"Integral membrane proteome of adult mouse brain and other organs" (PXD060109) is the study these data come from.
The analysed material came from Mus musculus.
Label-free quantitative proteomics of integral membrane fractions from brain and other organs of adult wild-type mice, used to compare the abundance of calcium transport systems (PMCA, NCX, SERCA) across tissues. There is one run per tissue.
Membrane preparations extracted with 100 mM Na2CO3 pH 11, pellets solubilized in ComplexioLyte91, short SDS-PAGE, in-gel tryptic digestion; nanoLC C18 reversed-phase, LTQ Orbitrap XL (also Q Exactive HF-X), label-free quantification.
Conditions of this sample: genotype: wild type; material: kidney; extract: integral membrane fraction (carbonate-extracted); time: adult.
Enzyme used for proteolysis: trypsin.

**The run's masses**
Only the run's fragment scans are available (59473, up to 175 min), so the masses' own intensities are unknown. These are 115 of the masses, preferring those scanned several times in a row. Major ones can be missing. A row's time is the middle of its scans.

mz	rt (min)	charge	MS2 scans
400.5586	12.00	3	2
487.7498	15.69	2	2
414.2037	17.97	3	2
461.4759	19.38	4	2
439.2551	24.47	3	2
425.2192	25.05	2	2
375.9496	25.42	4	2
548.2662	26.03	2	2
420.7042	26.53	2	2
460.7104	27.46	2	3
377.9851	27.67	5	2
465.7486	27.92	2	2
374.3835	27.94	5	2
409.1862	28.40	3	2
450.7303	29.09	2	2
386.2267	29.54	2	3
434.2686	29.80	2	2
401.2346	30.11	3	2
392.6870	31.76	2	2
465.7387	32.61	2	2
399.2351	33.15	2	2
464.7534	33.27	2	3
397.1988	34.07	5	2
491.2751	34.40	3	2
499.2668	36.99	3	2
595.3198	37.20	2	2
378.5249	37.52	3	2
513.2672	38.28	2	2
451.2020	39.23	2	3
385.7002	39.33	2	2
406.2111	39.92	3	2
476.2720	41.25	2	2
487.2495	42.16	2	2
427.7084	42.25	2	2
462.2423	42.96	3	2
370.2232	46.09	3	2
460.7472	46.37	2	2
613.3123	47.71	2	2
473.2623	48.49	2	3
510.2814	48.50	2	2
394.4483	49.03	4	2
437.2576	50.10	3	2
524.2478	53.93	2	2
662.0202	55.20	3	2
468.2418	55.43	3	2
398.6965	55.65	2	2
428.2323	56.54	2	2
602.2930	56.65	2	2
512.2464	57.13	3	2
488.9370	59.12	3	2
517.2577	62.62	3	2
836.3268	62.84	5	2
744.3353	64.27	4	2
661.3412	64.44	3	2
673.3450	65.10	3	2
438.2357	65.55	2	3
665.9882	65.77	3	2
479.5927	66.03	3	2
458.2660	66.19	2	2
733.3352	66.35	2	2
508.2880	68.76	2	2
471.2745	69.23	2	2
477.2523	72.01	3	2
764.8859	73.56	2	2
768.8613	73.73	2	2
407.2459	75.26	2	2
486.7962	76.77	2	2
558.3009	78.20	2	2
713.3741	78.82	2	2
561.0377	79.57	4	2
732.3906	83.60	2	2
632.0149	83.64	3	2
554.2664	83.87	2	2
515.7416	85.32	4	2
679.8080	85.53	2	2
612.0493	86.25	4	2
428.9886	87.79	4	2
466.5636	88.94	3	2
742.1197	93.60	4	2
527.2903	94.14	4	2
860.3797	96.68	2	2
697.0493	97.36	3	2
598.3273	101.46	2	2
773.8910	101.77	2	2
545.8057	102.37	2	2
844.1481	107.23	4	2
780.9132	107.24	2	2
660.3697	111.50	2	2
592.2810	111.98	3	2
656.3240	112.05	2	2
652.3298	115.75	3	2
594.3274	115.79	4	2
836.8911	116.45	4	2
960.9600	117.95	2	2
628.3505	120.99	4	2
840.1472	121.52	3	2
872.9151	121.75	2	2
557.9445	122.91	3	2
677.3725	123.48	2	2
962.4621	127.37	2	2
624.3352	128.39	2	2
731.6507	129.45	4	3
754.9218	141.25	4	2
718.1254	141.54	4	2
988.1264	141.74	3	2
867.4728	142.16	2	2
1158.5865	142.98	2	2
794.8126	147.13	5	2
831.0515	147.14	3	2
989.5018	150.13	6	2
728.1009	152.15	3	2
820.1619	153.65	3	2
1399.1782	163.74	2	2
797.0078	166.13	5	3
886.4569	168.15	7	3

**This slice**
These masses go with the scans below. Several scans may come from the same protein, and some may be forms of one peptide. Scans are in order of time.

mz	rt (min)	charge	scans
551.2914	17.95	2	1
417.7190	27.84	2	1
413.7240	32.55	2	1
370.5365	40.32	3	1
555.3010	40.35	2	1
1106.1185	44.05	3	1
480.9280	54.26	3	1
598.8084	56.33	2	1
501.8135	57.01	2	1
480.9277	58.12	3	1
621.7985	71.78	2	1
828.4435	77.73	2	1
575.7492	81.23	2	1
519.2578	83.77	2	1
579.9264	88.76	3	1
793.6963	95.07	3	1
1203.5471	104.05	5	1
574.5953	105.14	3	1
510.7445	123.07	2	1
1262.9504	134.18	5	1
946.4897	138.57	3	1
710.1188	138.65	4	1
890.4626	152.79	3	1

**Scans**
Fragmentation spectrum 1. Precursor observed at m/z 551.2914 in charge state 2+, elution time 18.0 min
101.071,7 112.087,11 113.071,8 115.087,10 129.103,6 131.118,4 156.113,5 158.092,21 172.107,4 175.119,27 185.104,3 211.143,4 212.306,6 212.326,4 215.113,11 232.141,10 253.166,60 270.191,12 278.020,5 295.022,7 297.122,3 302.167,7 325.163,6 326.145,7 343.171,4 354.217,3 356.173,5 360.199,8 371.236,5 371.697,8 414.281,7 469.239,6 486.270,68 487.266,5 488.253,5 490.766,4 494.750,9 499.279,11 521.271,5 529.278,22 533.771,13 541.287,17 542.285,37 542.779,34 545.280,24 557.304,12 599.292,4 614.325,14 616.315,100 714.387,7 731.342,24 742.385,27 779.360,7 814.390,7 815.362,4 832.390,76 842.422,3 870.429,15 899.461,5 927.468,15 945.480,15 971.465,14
Assigned peaks: immonium Q = 101.071 | immonium R-NH3 = 112.087 | y1-NH3 = 158.092 | y1 = 175.119 | y2-NH3 = 215.113 | y2 = 232.141 | b2-NH3 = 253.166 | b2 = 270.191 | y3-NH3 = 343.171 | b3-NH3 = 354.217 | y3 = 360.199 | b3 = 371.236 | b7++ = 371.697 | b4-NH3 = 469.239 | b4 = 486.270 | y4 = 488.253 | y9++ = 494.750 | parent-H2O++ = 542.285 | parent-NH3++ = 542.779 | y5 = 545.280 | b5 = 557.304 | y6-NH3 = 599.292 | b6 = 614.325 | y6 = 616.315 | a7 = 714.387 | y7 = 731.342 | b7 = 742.385 | y8-H2O = 814.390 | y8-NH3 = 815.362 | y8 = 832.390 | b9 = 927.468 | y9-NH3 = 971.465
Matches:
- LRTDAGQQGR, probability 99%

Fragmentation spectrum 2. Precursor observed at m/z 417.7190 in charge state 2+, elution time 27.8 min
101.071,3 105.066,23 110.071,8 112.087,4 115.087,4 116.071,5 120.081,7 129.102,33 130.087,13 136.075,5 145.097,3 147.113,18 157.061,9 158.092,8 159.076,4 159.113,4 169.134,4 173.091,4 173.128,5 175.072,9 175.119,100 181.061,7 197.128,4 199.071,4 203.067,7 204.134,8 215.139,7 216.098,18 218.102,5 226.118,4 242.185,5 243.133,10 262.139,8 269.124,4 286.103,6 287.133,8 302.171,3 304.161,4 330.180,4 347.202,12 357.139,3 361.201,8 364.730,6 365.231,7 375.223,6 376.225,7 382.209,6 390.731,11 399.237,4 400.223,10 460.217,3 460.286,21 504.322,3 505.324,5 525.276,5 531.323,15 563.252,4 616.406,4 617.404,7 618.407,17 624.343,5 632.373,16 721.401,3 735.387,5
Assigned peaks: immonium R-NH3 = 112.087 | y1-NH3 = 158.092 | a2 = 175.072 | y1 = 175.119 | b2 = 203.067 | b3-H2O = 286.103 | y3-NH3 = 330.180 | y3 = 347.202 | b4-H2O = 357.139 | y4 = 460.286 | y5 = 531.323 | y6 = 632.373
Matches:
- SDTALTAR, probability 99%

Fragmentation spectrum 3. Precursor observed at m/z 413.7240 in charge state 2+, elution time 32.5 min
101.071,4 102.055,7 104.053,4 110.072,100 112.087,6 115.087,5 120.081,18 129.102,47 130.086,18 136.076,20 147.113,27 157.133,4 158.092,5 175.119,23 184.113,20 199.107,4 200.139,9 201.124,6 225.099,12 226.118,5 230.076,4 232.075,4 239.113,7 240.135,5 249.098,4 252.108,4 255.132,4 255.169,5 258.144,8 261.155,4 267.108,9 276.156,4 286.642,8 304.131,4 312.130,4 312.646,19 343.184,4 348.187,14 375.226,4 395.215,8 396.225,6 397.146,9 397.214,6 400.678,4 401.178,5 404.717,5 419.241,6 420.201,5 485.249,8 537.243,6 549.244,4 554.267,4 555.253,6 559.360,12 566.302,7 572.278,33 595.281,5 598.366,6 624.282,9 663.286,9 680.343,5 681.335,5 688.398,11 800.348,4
Assigned peaks: immonium H = 110.072 | y1-H2O = 129.102 | y1-NH3 = 130.086 | y1 = 147.113 | b4++ = 240.135 | b2 = 255.169 | y2 = 261.155 | y5++ = 286.642 | int. SHS = 312.130 | y6++ = 343.184 | y3 = 348.187 | parent-H2O++ = 404.717 | y4 = 485.249 | y5-H2O = 554.267 | y5-NH3 = 555.253 | y5 = 572.278
Matches:
- [+27.9949]-IISHSNK, probability 80%
- none of these, probability 20%

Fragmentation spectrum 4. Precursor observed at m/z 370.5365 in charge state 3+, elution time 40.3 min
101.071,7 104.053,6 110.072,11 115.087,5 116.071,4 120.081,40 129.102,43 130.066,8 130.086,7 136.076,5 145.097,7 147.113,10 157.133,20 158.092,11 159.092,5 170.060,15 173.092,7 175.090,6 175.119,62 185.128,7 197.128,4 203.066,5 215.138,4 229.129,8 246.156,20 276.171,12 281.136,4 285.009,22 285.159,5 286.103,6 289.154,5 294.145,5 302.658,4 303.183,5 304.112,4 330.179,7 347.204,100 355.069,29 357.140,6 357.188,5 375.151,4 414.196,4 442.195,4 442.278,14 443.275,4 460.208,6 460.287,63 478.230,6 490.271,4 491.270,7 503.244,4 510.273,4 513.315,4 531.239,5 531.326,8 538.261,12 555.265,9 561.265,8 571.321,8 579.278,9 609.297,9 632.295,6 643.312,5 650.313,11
Relative to scan 2, this peptide measures about 275.16 Da heavier. The peaks in common include scan 2's y1, y3, y4 and y5. Shifted by that mass: that scan's b2 to 478.230 (b4 here).
Assigned peaks: immonium F = 120.081 | int. TA-CO = 145.097 | int. AL-CO = 157.133 | y1-NH3 = 158.092 | int. TA = 173.092 | y1 = 175.119 | int. AL = 185.128 | int. LT-H2O = 197.128 | int. SD = 203.066 | int. LT = 215.138 | y2-NH3 = 229.129 | y2 = 246.156 | b2 = 276.171 | b5-H2O++ = 281.136 | int. SDT-H2O = 286.103 | int. SDT = 304.112 | y3-NH3 = 330.179 | y3 = 347.204 | int. SDTA = 375.151 | y4-H2O = 442.278 | y4 = 460.287 | b4 = 478.230 | y5-H2O = 513.315 | y5 = 531.326 | b5-H2O = 561.265 | b5 = 579.278 | b6 = 650.313
Matches:
- FKSDTALTAR, probability 99%

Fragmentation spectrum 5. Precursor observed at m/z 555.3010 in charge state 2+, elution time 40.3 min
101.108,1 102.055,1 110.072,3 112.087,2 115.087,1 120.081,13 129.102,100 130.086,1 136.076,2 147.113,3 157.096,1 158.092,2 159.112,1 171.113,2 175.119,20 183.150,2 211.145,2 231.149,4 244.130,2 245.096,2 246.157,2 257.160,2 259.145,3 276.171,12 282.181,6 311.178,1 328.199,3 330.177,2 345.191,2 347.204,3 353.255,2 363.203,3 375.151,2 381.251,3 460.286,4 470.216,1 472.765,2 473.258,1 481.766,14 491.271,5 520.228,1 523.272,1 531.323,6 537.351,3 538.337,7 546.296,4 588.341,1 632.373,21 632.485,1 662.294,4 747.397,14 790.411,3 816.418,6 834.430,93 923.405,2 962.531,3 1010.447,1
Same neutral mass as scan 4, at another charge and at about the same time. The peaks in common include scan 4's b2, y1, y2, y3, y4 and y5.
Assigned peaks: immonium K = 101.108 | immonium R-NH3 = 112.087 | immonium F = 120.081 | y1-NH3 = 158.092 | y1 = 175.119 | y2 = 246.157 | y5-H2O++ = 257.160 | b2-NH3 = 259.145 | b2 = 276.171 | y3-NH3 = 330.177 | b3-H2O = 345.191 | y3 = 347.204 | b3 = 363.203 | int. SDTA = 375.151 | y4 = 460.286 | y9-H2O++ = 472.765 | y9-NH3++ = 473.258 | y9++ = 481.766 | y5 = 531.323 | parent-H2O++ = 546.296 | y6 = 632.373 | y7 = 747.397 | y8-H2O = 816.418 | y8 = 834.430 | y9 = 962.531
Matches:
- FKSDTALTAR, probability 99%

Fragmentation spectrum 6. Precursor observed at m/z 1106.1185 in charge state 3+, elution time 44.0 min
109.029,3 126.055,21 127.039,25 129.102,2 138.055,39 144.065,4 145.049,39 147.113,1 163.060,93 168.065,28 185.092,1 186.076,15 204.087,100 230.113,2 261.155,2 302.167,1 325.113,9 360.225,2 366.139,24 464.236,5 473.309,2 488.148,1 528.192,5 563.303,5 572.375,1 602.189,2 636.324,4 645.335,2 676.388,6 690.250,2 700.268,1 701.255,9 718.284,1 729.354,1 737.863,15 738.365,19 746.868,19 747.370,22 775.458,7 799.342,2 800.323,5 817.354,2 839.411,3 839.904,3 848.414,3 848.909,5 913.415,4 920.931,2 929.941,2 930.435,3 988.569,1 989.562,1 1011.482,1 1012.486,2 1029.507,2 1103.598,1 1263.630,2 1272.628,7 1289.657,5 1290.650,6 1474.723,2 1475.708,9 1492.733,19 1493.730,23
Assigned peaks: y1-H2O = 129.102 | ox HexNAc fragment = 138.055 | ox HexNAc fragment = 144.065 | y1 = 147.113 | ox HexNAc-2H2O = 168.065 | ox HexNAc-H2O = 186.076 | ox HexNAc = 204.087 | b2 = 230.113 | y2 = 261.155 | y3 = 360.225 | ox HexHexNAc = 366.139 | y4 = 473.309 | b4-NH3 = 488.148 | ox Hex2HexNAc = 528.192 | y5 = 572.375 | b5-NH3 = 602.189 | Y0++ = 645.335 | b6-H2O = 700.268 | b6-NH3 = 701.255 | b6 = 718.284 | Y1++ = 746.868 | Y1++ 13C = 747.370 | b7-H2O = 799.342 | b7-NH3 = 800.323 | b7 = 817.354 | Y2++ = 848.414 | Y2++ 13C = 848.909 | b8-NH3 = 913.415 | b8 = 930.435 | b9-NH3 = 1012.486 | b9 = 1029.507 | Y0 = 1289.657 | Y0 13C = 1290.650 | Y1 = 1492.733 | Y1 13C = 1493.730
Matches:
- QTC[+57.0215]DNVVIVN[+2026.6870]K, probability 90%

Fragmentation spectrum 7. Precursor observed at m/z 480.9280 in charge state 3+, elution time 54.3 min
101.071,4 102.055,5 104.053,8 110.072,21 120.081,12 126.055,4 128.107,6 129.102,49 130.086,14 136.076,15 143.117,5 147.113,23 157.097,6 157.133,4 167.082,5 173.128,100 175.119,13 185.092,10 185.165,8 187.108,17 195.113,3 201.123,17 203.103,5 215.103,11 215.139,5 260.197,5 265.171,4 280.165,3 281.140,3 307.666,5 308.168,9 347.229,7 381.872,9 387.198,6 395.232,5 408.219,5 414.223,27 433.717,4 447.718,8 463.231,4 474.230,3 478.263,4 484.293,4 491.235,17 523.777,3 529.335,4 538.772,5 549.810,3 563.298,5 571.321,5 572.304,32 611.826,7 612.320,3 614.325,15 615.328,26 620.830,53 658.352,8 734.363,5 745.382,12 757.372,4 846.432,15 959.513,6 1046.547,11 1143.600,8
Assigned peaks: immonium H = 110.072 | y1-H2O = 129.102 | y1-NH3 = 130.086 | y1 = 147.113 | int. PS-CO = 157.097 | int. PS-H2O = 167.082 | a2 = 173.128 | int. PS = 185.092 | int. PP = 195.113 | b2 = 201.123 | int. LT = 215.139 | y2 = 260.197 | b3-H2O = 280.165 | y3 = 347.229 | y11+++ = 381.872 | b4 = 395.232 | y12+++ = 414.223 | y4 = 484.293 | y10++ = 523.777 | b11-H2O++ = 538.772 | y11-H2O++ = 563.298 | y5 = 571.321 | y11++ = 572.304 | y12-H2O++ = 611.826 | y12-NH3++ = 612.320 | y12++ = 620.830 | y6 = 658.352 | y7 = 745.382 | y8 = 846.432 | y9 = 959.513 | y10 = 1046.547 | y11 = 1143.600
Matches:
- SIPPSLTSSSHSIK, probability 99%

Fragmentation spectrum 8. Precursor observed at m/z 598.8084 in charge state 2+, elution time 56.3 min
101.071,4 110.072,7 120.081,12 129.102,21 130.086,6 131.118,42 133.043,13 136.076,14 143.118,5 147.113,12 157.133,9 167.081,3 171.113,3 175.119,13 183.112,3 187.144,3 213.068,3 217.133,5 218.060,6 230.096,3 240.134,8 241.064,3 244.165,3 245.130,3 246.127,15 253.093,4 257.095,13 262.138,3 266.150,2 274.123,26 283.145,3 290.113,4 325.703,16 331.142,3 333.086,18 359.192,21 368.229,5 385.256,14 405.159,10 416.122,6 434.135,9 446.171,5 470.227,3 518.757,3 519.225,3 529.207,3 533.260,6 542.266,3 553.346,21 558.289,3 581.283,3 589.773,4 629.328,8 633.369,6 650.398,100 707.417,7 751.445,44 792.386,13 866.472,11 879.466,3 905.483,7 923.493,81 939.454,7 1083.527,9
Assigned peaks: immonium C(cam) = 133.043 | y1 = 175.119 | int. C[+57.0215]G = 218.060 | a2 = 246.127 | int. PPA = 266.150 | b2 = 274.123 | y6++ = 325.703 | b3 = 331.142 | int. C[+57.0215]GD = 333.086 | y3-NH3 = 368.229 | y3 = 385.256 | int. C[+57.0215]GDT = 434.135 | b4 = 446.171 | b5-H2O = 529.207 | y10-H2O++ = 533.260 | y10++ = 542.266 | y5 = 553.346 | y6-NH3 = 633.369 | y6 = 650.398 | y7 = 751.445 | y8 = 866.472 | y9-H2O = 905.483 | y9 = 923.493 | y10 = 1083.527
Matches:
- LC[+57.0215]GDTPPAPIR, probability 99%

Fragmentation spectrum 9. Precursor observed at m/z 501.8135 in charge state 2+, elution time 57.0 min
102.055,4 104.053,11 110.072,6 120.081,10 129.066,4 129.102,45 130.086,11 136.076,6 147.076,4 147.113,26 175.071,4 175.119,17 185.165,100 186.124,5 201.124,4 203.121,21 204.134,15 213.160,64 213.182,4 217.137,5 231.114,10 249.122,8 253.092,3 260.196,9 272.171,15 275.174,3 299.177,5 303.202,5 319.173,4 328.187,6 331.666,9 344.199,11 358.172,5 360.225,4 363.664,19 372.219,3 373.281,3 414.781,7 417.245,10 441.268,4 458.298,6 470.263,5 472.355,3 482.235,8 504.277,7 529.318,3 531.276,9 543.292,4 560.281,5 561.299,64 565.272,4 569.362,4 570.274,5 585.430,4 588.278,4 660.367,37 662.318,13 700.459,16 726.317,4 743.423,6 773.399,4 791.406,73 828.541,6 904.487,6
Assigned peaks: y1-H2O = 129.102 | y1-NH3 = 130.086 | a2 = 147.076 | y1 = 147.113 | b2 = 175.071 | y2 = 260.196 | a3 = 275.174 | b7++ = 372.219 | y3 = 373.281 | y7++ = 414.781 | y8++ = 458.298 | y4 = 472.355 | b5 = 531.276 | y5 = 585.430 | y6 = 700.459 | b7 = 743.423
Matches:
- SSKDIVLLK, probability 99%

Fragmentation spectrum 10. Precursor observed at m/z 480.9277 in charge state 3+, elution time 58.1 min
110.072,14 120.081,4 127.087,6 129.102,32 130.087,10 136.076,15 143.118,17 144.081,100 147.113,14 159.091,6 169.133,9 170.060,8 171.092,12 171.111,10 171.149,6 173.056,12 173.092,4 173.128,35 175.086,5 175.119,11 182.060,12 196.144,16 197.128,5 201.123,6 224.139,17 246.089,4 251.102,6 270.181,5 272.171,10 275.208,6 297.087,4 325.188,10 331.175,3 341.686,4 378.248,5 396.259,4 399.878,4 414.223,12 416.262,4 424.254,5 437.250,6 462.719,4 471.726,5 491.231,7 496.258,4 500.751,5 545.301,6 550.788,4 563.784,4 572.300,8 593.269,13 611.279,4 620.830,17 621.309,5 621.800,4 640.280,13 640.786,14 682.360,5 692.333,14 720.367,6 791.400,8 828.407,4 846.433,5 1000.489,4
Same precursor as scan 7, but 4 min later. Recurring here: that scan's b2, y1, y8, y11++, y12++ and y12+++.
Assigned peaks: immonium H = 110.072 | y1-H2O = 129.102 | y1-NH3 = 130.087 | y1 = 147.113 | a2 = 173.128 | b2 = 201.123 | a3 = 270.181 | y12+++ = 414.223 | y11++ = 572.300 | y12++ = 620.830 | y8 = 846.433
Matches:
- SIPPSLTSSSHSIK, probability 90%

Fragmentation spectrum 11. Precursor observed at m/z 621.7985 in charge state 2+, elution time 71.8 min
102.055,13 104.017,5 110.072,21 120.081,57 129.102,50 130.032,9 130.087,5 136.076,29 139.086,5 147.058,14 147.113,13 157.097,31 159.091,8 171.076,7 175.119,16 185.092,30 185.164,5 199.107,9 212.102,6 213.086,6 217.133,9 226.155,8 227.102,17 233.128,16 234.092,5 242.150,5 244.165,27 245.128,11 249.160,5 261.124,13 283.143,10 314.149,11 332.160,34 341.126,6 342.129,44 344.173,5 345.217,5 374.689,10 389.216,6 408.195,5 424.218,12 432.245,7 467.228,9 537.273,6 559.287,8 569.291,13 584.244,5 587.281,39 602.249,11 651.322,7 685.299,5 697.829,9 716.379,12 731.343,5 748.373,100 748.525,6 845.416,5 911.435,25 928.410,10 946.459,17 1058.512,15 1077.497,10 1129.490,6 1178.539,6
Assigned peaks: immonium F = 120.081 | immonium Y = 136.076 | a2 = 157.097 | y1 = 175.119 | b2 = 185.092 | int. PN = 212.102 | int. PF-CO = 217.133 | int. YP-CO = 233.128 | int. PF = 245.128 | int. YP = 261.124 | b3-H2O = 314.149 | b3 = 332.160 | y7++ = 374.689 | y5 = 537.273 | y6 = 651.322 | y7-NH3 = 731.343 | y7 = 748.373 | y8 = 911.435 | y9 = 1058.512
Matches:
- SPFYPNAYAGR, probability 99%

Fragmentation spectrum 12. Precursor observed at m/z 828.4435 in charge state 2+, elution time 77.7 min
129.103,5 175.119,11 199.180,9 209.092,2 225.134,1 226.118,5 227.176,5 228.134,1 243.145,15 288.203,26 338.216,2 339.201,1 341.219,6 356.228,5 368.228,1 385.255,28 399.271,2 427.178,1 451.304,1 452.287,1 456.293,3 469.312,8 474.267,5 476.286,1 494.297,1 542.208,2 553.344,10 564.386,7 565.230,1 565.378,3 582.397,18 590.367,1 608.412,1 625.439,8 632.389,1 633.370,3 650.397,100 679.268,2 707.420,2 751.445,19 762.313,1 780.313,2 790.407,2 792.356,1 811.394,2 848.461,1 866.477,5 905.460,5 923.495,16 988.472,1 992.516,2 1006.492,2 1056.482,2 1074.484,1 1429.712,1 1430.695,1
Relative to scan 8, the neutral mass is about 459.27 Da heavier. Shared peaks include scan 8's y1, y3, y5, y6, y7, y8 and y9. Shifted by that mass: scan 8's b3 to 790.407 (b7 here).
Assigned peaks: y1 = 175.119 | a2 = 199.180 | b2 = 227.176 | int. IN = 228.134 | int. NK = 243.145 | y2 = 288.203 | b3 = 341.219 | int. INK = 356.228 | y3-NH3 = 368.228 | y3 = 385.255 | b4-H2O = 451.304 | b4-NH3 = 452.287 | y4 = 456.293 | b4 = 469.312 | int. PPAPI = 476.286 | y5 = 553.344 | b5-H2O = 564.386 | b5 = 582.397 | y6-NH3 = 633.370 | y6 = 650.397 | y7 = 751.445 | b7 = 790.407 | y8-H2O = 848.461 | y8 = 866.477 | y9 = 923.495 | b9-H2O = 988.472 | b9 = 1006.492 | y10-H2O = 1056.482 | y10 = 1074.484 | y13 = 1429.712
Matches:
- LINKLC[+47.9847]GDTPPAPIR, probability 90%

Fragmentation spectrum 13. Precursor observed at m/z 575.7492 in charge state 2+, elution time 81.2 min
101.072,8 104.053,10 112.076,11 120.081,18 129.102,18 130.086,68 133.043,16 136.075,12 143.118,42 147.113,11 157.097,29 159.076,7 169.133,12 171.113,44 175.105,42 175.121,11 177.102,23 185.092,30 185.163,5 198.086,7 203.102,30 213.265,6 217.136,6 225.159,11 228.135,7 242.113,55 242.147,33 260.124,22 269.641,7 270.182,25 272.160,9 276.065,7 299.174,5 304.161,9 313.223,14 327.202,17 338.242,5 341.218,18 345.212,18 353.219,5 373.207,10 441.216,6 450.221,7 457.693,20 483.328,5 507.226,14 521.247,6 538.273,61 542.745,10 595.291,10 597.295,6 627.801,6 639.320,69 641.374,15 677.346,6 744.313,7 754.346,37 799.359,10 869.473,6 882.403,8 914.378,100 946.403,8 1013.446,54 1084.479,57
Assigned peaks: immonium M = 104.053 | immonium F = 120.081 | y1-H2O = 129.102 | y1-NH3 = 130.086 | y1 = 147.113 | a2 = 177.102 | y4 = 450.221 | y5 = 597.295 | y6 = 744.313 | y8-CH4SO = 882.403 | y8 = 946.403
Matches:
- GFMAM[+15.9949]FSSEK, probability 60%
- GFM[+15.9949]AMFSSEK, probability 30%
Localization is not certain.
Another precursor seems to contribute: TTGLVGLAVC[+57.0215]DTPHER (3+, m/z 575.96): y1 = 175.121 | b2 = 203.102 | b3 = 260.124 | y2 = 304.161 | b4 = 373.207 | y4 = 538.273 | y5 = 639.320 | y6 = 754.346 | y7 = 914.378 | y8 = 1013.446 | y9 = 1084.479

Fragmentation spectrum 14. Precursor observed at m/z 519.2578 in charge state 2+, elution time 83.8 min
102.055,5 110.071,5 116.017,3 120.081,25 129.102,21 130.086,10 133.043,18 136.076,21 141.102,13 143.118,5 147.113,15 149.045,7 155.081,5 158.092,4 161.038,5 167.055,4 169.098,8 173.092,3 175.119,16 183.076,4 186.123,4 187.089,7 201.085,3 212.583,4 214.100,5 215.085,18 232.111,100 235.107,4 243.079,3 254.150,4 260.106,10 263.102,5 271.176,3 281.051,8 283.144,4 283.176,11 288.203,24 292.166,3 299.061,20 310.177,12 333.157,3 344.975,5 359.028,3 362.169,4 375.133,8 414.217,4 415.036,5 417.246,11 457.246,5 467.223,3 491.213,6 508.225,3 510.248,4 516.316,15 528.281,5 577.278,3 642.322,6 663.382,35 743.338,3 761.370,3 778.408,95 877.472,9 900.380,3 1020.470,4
Assigned peaks: immonium E = 102.055 | immonium F = 120.081 | a1 = 133.043 | y1-NH3 = 158.092 | y1 = 175.119 | a2 = 232.111 | int. DF-CO = 235.107 | b2 = 260.106 | int. DF = 263.102 | y2-NH3 = 271.176 | y2 = 288.203 | int. VDF = 362.169 | b3 = 375.133 | y3 = 417.246 | int. DFVE = 491.213 | parent-H2O++ = 510.248 | y4 = 516.316 | y5 = 663.382 | y6 = 778.408 | y7 = 877.472
Matches:
- C[+57.0215]VDFVEIR, probability 99%

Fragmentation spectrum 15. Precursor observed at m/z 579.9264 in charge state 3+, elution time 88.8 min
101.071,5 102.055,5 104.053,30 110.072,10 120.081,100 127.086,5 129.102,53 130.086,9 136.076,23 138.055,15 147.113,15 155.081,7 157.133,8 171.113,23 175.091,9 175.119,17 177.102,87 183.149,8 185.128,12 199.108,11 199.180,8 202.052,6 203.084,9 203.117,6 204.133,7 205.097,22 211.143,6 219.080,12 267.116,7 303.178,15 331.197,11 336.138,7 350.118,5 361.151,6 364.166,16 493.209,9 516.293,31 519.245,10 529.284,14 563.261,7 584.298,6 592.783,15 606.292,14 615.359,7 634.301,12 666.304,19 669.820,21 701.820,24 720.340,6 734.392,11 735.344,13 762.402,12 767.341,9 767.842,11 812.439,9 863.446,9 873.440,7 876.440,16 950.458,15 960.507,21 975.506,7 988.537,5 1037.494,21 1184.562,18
Assigned peaks: immonium E = 102.055 | immonium M = 104.053 | immonium F = 120.081 | y1-H2O = 129.102 | y1-NH3 = 130.086 | y1 = 147.113 | int. MA-CO = 175.091 | a2 = 177.102 | int. MA = 203.084 | y2 = 204.133 | b2 = 205.097 | int. AM[+15.9949] = 219.080 | b3 = 336.138 | int. MAM[+15.9949] = 350.118 | y3 = 364.166 | y4 = 493.209 | y9++ = 519.245 | y10++ = 592.783 | y5 = 606.292 | y11-CH4SO++ = 634.301 | y11++ = 666.304 | y12-CH4SO++ = 669.820 | y12++ = 701.820 | y6 = 734.392 | y13-CH4SO++ = 735.344 | y13++ = 767.341 | y13++ 13C = 767.842 | y8 = 950.458 | y9 = 1037.494 | y10 = 1184.562
Matches:
- GFMAM[+15.9949]FSSEKLEC[+57.0215]GK, probability 99%

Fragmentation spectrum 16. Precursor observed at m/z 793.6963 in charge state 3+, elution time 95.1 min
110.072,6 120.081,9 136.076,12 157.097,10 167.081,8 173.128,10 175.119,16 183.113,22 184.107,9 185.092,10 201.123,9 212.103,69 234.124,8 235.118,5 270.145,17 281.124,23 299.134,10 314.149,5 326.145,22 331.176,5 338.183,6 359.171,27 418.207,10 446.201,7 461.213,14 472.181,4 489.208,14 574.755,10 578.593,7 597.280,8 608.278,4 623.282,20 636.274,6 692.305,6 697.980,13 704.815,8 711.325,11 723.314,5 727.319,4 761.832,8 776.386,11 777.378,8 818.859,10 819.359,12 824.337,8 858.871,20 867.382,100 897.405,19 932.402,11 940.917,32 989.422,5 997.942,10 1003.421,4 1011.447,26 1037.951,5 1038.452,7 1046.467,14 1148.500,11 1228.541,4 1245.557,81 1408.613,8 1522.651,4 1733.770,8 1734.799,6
Assigned peaks: immonium H = 110.072 | immonium F = 120.081 | immonium Y = 136.076 | int. SP-CO = 157.097 | int. SP-H2O = 167.081 | a2 = 173.128 | y1 = 175.119 | b2-H2O = 183.113 | int. PN-CO = 184.107 | int. SP = 185.092 | b2 = 201.123 | int. PN = 212.103 | int. PH = 235.118 | b3-H2O = 270.145 | int. SPN-H2O = 281.124 | int. SPN = 299.134 | int. PNN = 326.145 | y2 = 338.183 | int. PNF = 359.171 | int. SPNF = 446.201 | int. PNNY = 489.208 | y8++ = 574.755 | y4 = 597.280 | y9++ = 623.282 | y16+++ = 697.980 | y10++ = 704.815 | y5 = 711.325 | y11++ = 761.832 | y12++ = 818.859 | y12++ 13C = 819.359 | y13-NH3++ = 858.871 | y13++ = 867.382 | y6 = 897.405 | y14-NH3++ = 932.402 | y14++ = 940.917 | y15-NH3++ = 989.422 | y15++ = 997.942 | y7 = 1011.447 | y16-NH3++ = 1037.951 | y16-NH3++ 13C = 1038.452 | y16++ = 1046.467 | y8 = 1148.500 | y9-NH3 = 1228.541 | y9 = 1245.557 | y10 = 1408.613 | y11 = 1522.651 | y13 = 1733.770
Matches:
- LSSPNFPNNYPHNWNC[+57.0215]VYR, probability 99%

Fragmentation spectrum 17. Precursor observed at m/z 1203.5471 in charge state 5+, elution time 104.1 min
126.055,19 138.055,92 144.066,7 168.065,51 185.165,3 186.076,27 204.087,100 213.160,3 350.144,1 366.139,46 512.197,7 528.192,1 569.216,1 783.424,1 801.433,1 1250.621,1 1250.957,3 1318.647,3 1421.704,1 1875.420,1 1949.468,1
Assigned peaks: none
Matches: unknown

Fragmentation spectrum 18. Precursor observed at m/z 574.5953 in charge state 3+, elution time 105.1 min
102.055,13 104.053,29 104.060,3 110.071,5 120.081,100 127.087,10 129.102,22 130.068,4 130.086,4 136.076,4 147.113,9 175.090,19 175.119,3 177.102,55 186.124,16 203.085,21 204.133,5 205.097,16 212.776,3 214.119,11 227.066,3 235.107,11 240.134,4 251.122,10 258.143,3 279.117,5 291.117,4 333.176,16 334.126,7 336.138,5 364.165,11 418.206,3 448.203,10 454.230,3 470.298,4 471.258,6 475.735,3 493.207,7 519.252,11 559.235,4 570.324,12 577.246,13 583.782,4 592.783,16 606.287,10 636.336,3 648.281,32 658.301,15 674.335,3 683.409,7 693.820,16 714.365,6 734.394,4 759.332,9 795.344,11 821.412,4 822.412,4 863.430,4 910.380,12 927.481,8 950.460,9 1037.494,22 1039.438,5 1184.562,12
Against scan 15, the neutral mass is about 15.99 Da lighter. Recurring here: scan 15's y4, y5, y6, y8, y9, y9++, y10 and y10++. Moved by the same mass, divided by the ion's charge: that scan's y11++ to 658.301, y12++ to 693.820.
Assigned peaks: immonium E = 102.055 | immonium M = 104.053 | immonium F = 120.081 | y1-H2O = 129.102 | y1-NH3 = 130.086 | y1 = 147.113 | int. MA-CO = 175.090 | a2 = 177.102 | y2-H2O = 186.124 | int. MA = 203.085 | y2 = 204.133 | b2 = 205.097 | int. FS = 235.107 | int. EK-H2O = 240.134 | int. FM-CO = 251.122 | int. EK = 258.143 | int. FM = 279.117 | int. MAM = 334.126 | b3 = 336.138 | y3 = 364.165 | y8++ = 475.735 | y4 = 493.207 | y9++ = 519.252 | y10-H2O++ = 583.782 | y10++ = 592.783 | y5 = 606.287 | y11++ = 658.301 | y12++ = 693.820 | y6 = 734.394 | y7 = 863.430 | y8 = 950.460 | y9 = 1037.494 | y10 = 1184.562
Matches:
- GFMAMFSSEKLEC[+57.0215]GK, probability 99%
Another precursor seems to contribute: NVKEVLEDFAEDGEK (3+, m/z 574.61): b2 = 214.119 | y3 = 333.176 | y4 = 448.203 | b4 = 471.258 | b5 = 570.324 | y5 = 577.246 | y6 = 648.281 | b6 = 683.409 | y8 = 910.380 | b8 = 927.481

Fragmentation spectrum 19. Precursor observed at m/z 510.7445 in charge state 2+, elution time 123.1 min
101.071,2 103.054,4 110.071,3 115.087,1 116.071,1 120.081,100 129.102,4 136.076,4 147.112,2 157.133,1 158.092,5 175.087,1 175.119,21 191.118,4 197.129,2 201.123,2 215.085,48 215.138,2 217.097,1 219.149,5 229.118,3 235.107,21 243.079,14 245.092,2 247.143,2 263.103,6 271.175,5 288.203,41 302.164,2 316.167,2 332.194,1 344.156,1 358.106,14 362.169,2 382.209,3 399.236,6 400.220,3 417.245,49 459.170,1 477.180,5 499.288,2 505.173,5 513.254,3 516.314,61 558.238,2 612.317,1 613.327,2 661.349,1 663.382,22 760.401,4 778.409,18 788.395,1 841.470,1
Against scan 14, the neutral mass is about 17.03 Da lighter. Shared peaks include that scan's y1, y2, y3, y4, y5 and y6. Shifted by that mass: that scan's b2 to 243.079, b3 to 358.106.
Assigned peaks: immonium F = 120.081 | y1-NH3 = 158.092 | y1 = 175.119 | int. VE-CO = 201.123 | a2 = 215.085 | int. FV-CO = 219.149 | int. VE = 229.118 | int. DF-CO = 235.107 | b2 = 243.079 | int. FV = 247.143 | int. DF = 263.103 | y2-NH3 = 271.175 | y2 = 288.203 | y5++ = 332.194 | b3 = 358.106 | int. VDF = 362.169 | y3-H2O = 399.236 | y3-NH3 = 400.220 | y3 = 417.245 | a4 = 477.180 | y4-NH3 = 499.288 | b4 = 505.173 | y4 = 516.314 | y5 = 663.382 | y6-H2O = 760.401 | y6 = 778.409
Matches:
- C[+39.9949]VDFVEIR, probability 75%
- none of these, probability 25%

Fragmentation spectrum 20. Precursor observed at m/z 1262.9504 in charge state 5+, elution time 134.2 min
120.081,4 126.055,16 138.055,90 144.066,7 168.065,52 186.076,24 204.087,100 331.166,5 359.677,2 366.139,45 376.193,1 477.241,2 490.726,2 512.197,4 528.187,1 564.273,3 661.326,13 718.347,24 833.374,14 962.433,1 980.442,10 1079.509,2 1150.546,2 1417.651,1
Assigned peaks: none
Matches: not identified

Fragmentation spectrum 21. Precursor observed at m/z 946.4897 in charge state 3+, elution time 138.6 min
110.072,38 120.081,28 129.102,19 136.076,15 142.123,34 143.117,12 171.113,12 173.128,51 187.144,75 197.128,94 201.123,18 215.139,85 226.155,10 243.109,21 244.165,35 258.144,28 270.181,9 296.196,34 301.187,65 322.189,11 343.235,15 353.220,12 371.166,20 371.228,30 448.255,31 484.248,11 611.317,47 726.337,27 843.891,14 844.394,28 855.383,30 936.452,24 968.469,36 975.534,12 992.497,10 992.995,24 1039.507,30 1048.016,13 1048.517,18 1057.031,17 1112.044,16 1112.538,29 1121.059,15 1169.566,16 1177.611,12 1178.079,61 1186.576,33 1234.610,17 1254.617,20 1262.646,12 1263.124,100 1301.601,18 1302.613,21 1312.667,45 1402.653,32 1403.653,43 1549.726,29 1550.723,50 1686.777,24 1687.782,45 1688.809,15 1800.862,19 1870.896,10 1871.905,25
Assigned peaks: immonium H = 110.072 | immonium F = 120.081 | y1-H2O = 129.102 | immonium Y = 136.076 | int. GL-CO = 143.117 | int. GL = 171.113 | int. TV-CO = 173.128 | a2 = 187.144 | b2-H2O = 197.128 | int. TV = 201.123 | b2 = 215.139 | y2-H2O = 226.155 | int. NQ = 243.109 | y2 = 244.165 | int. TVG = 258.144 | int. VGL = 270.181 | b3-H2O = 296.196 | y3 = 301.187 | int. ALH = 322.189 | a4 = 343.235 | b4-H2O = 353.220 | int. NQQ = 371.166 | b4 = 371.228 | y4 = 448.255 | int. LNQQ = 484.248 | y5 = 611.317 | y6 = 726.337 | y14++ = 843.891 | y14++ 13C = 844.394 | y7 = 855.383 | y8 = 968.469 | y17++ = 992.497 | y9 = 1039.507 | y18-NH3++ = 1048.016 | y18-NH3++ 13C = 1048.517 | y19-NH3++ = 1112.044 | y19-NH3++ 13C = 1112.538 | y10 = 1186.576 | y11 = 1301.601 | y11 13C = 1302.613 | y12 = 1402.653 | y12 13C = 1403.653 | y13 = 1549.726 | y13 13C = 1550.723 | y14 = 1686.777 | y14 13C = 1687.782 | y16 = 1870.896
Matches:
- ITVGLNQQIALHFTDFALEDYFGPK, probability 99%

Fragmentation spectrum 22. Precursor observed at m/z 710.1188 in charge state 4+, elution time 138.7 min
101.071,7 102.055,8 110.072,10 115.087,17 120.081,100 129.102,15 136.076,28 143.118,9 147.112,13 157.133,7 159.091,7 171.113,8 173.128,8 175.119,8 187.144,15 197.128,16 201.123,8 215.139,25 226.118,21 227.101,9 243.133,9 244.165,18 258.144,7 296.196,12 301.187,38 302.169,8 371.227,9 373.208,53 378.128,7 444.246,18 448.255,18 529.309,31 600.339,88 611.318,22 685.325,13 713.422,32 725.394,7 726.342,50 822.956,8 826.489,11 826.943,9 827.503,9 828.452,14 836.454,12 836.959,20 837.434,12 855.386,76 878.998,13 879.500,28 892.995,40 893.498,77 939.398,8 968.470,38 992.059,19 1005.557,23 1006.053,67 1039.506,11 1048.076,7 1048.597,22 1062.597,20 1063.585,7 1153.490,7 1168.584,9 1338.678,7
The same neutral mass as scan 21, at another charge and at about the same time. Recurring here: that scan's y2, y3, y4, y5, y6, y7, y8 and y9.
Assigned peaks: immonium Q = 101.071 | immonium E = 102.055 | immonium H = 110.072 | immonium F = 120.081 | y1-H2O = 129.102 | immonium Y = 136.076 | y1 = 147.112 | a2 = 187.144 | b2-H2O = 197.128 | b2 = 215.139 | y2 = 244.165 | int. TVG = 258.144 | b3-H2O = 296.196 | y3 = 301.187 | b4 = 371.227 | y4 = 448.255 | y5 = 611.318 | y6 = 726.342 | b8-H2O = 836.454 | y7 = 855.386 | y8 = 968.470 | y9 = 1039.506
Matches:
- ITVGLNQQIALHFTDFALEDYFGPK, probability 90%

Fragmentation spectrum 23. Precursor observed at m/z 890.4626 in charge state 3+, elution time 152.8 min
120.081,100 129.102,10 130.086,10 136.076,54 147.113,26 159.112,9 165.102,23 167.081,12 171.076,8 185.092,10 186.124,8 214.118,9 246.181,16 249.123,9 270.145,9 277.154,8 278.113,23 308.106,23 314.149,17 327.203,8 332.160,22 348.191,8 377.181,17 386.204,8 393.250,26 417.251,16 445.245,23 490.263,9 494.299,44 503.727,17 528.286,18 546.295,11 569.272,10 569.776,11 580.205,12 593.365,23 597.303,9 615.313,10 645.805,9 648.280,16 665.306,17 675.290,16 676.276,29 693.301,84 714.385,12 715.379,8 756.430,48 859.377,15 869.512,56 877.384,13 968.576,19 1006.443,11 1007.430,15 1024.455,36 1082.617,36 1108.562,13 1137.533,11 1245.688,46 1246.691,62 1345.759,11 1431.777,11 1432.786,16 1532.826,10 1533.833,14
Assigned peaks: immonium F = 120.081 | y1-H2O = 129.102 | y1-NH3 = 130.086 | immonium Y = 136.076 | y1 = 147.113 | int. PS-H2O = 167.081 | int. PS = 185.092 | int. NV-CO = 186.124 | int. NV = 214.118 | y2 = 246.181 | int. TF = 249.123 | int. LY = 277.154 | int. YN = 278.113 | b2 = 308.106 | int. PSF-H2O = 314.149 | int. NVL = 327.203 | int. PSF = 332.160 | int. SFI = 348.191 | int. VYN = 377.181 | int. GTNI = 386.204 | y3 = 393.250 | int. IPSF = 445.245 | int. YNVL = 490.263 | y4 = 494.299 | int. PSFIT = 546.295 | y5 = 593.365 | a6 = 665.306 | b6-H2O = 675.290 | b6-NH3 = 676.276 | b6 = 693.301 | y6 = 756.430 | b8-H2O = 859.377 | y7 = 869.512 | b8 = 877.384 | y8 = 968.576 | b9-H2O = 1006.443 | b9-NH3 = 1007.430 | b9 = 1024.455 | y9 = 1082.617 | b10 = 1137.533 | y10 = 1245.688 | y10 13C = 1246.691 | y12 = 1431.777 | y12 13C = 1432.786 | y13 = 1532.826 | y13 13C = 1533.833
Matches:
- FC[+57.0215]GTNIPSFITSVYNVLYVTFVK, probability 99%

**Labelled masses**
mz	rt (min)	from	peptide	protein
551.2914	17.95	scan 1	LRTDAGQQGR	Cubn
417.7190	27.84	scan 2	SDTALTAR	Cubn
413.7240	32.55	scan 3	[+27.9949]-IISHSNK (uncertain)	Cubn, if the peptide is right
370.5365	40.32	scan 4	FKSDTALTAR	Cubn
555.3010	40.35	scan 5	FKSDTALTAR	Cubn
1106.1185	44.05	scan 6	QTC[+57.0215]DNVVIVN[+2026.6870]K	Cubn
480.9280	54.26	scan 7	SIPPSLTSSSHSIK	Cubn
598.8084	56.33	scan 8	LC[+57.0215]GDTPPAPIR	Cubn
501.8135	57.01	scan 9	SSKDIVLLK	Cubn
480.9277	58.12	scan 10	SIPPSLTSSSHSIK	Cubn
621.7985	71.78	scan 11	SPFYPNAYAGR	Cubn
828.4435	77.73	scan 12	LINKLC[+47.9847]GDTPPAPIR	Cubn
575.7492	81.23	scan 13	GFMAM[+15.9949]FSSEK (site uncertain)	Cubn
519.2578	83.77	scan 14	C[+57.0215]VDFVEIR	Cubn
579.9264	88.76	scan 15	GFMAM[+15.9949]FSSEKLEC[+57.0215]GK	Cubn
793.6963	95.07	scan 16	LSSPNFPNNYPHNWNC[+57.0215]VYR	Cubn
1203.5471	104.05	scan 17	unassigned	-
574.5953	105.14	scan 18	GFMAMFSSEKLEC[+57.0215]GK	Cubn
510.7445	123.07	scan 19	C[+39.9949]VDFVEIR (uncertain)	Cubn, if the peptide is right
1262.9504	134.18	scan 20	unassigned	-
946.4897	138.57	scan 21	ITVGLNQQIALHFTDFALEDYFGPK	Cubn
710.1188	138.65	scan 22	ITVGLNQQIALHFTDFALEDYFGPK	Cubn
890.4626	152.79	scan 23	FC[+57.0215]GTNIPSFITSVYNVLYVTFVK	Cubn

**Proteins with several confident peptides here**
- Scans 1, 2, 4, 5, 6, 7, 8, 9, 10, 11, 12, 13, 14, 15, 16, 18, 21, 22 and 23: 15 peptides of Cubilin (Cubn, Q9JLB4). These scans cover residues 829-839, 890-912, 920-934, 1008-1021, 1059-1110, 1143-1152, 1235-1268 and 1276-1286 of its 3623 residues. Scans 3 and 19 may belong here too.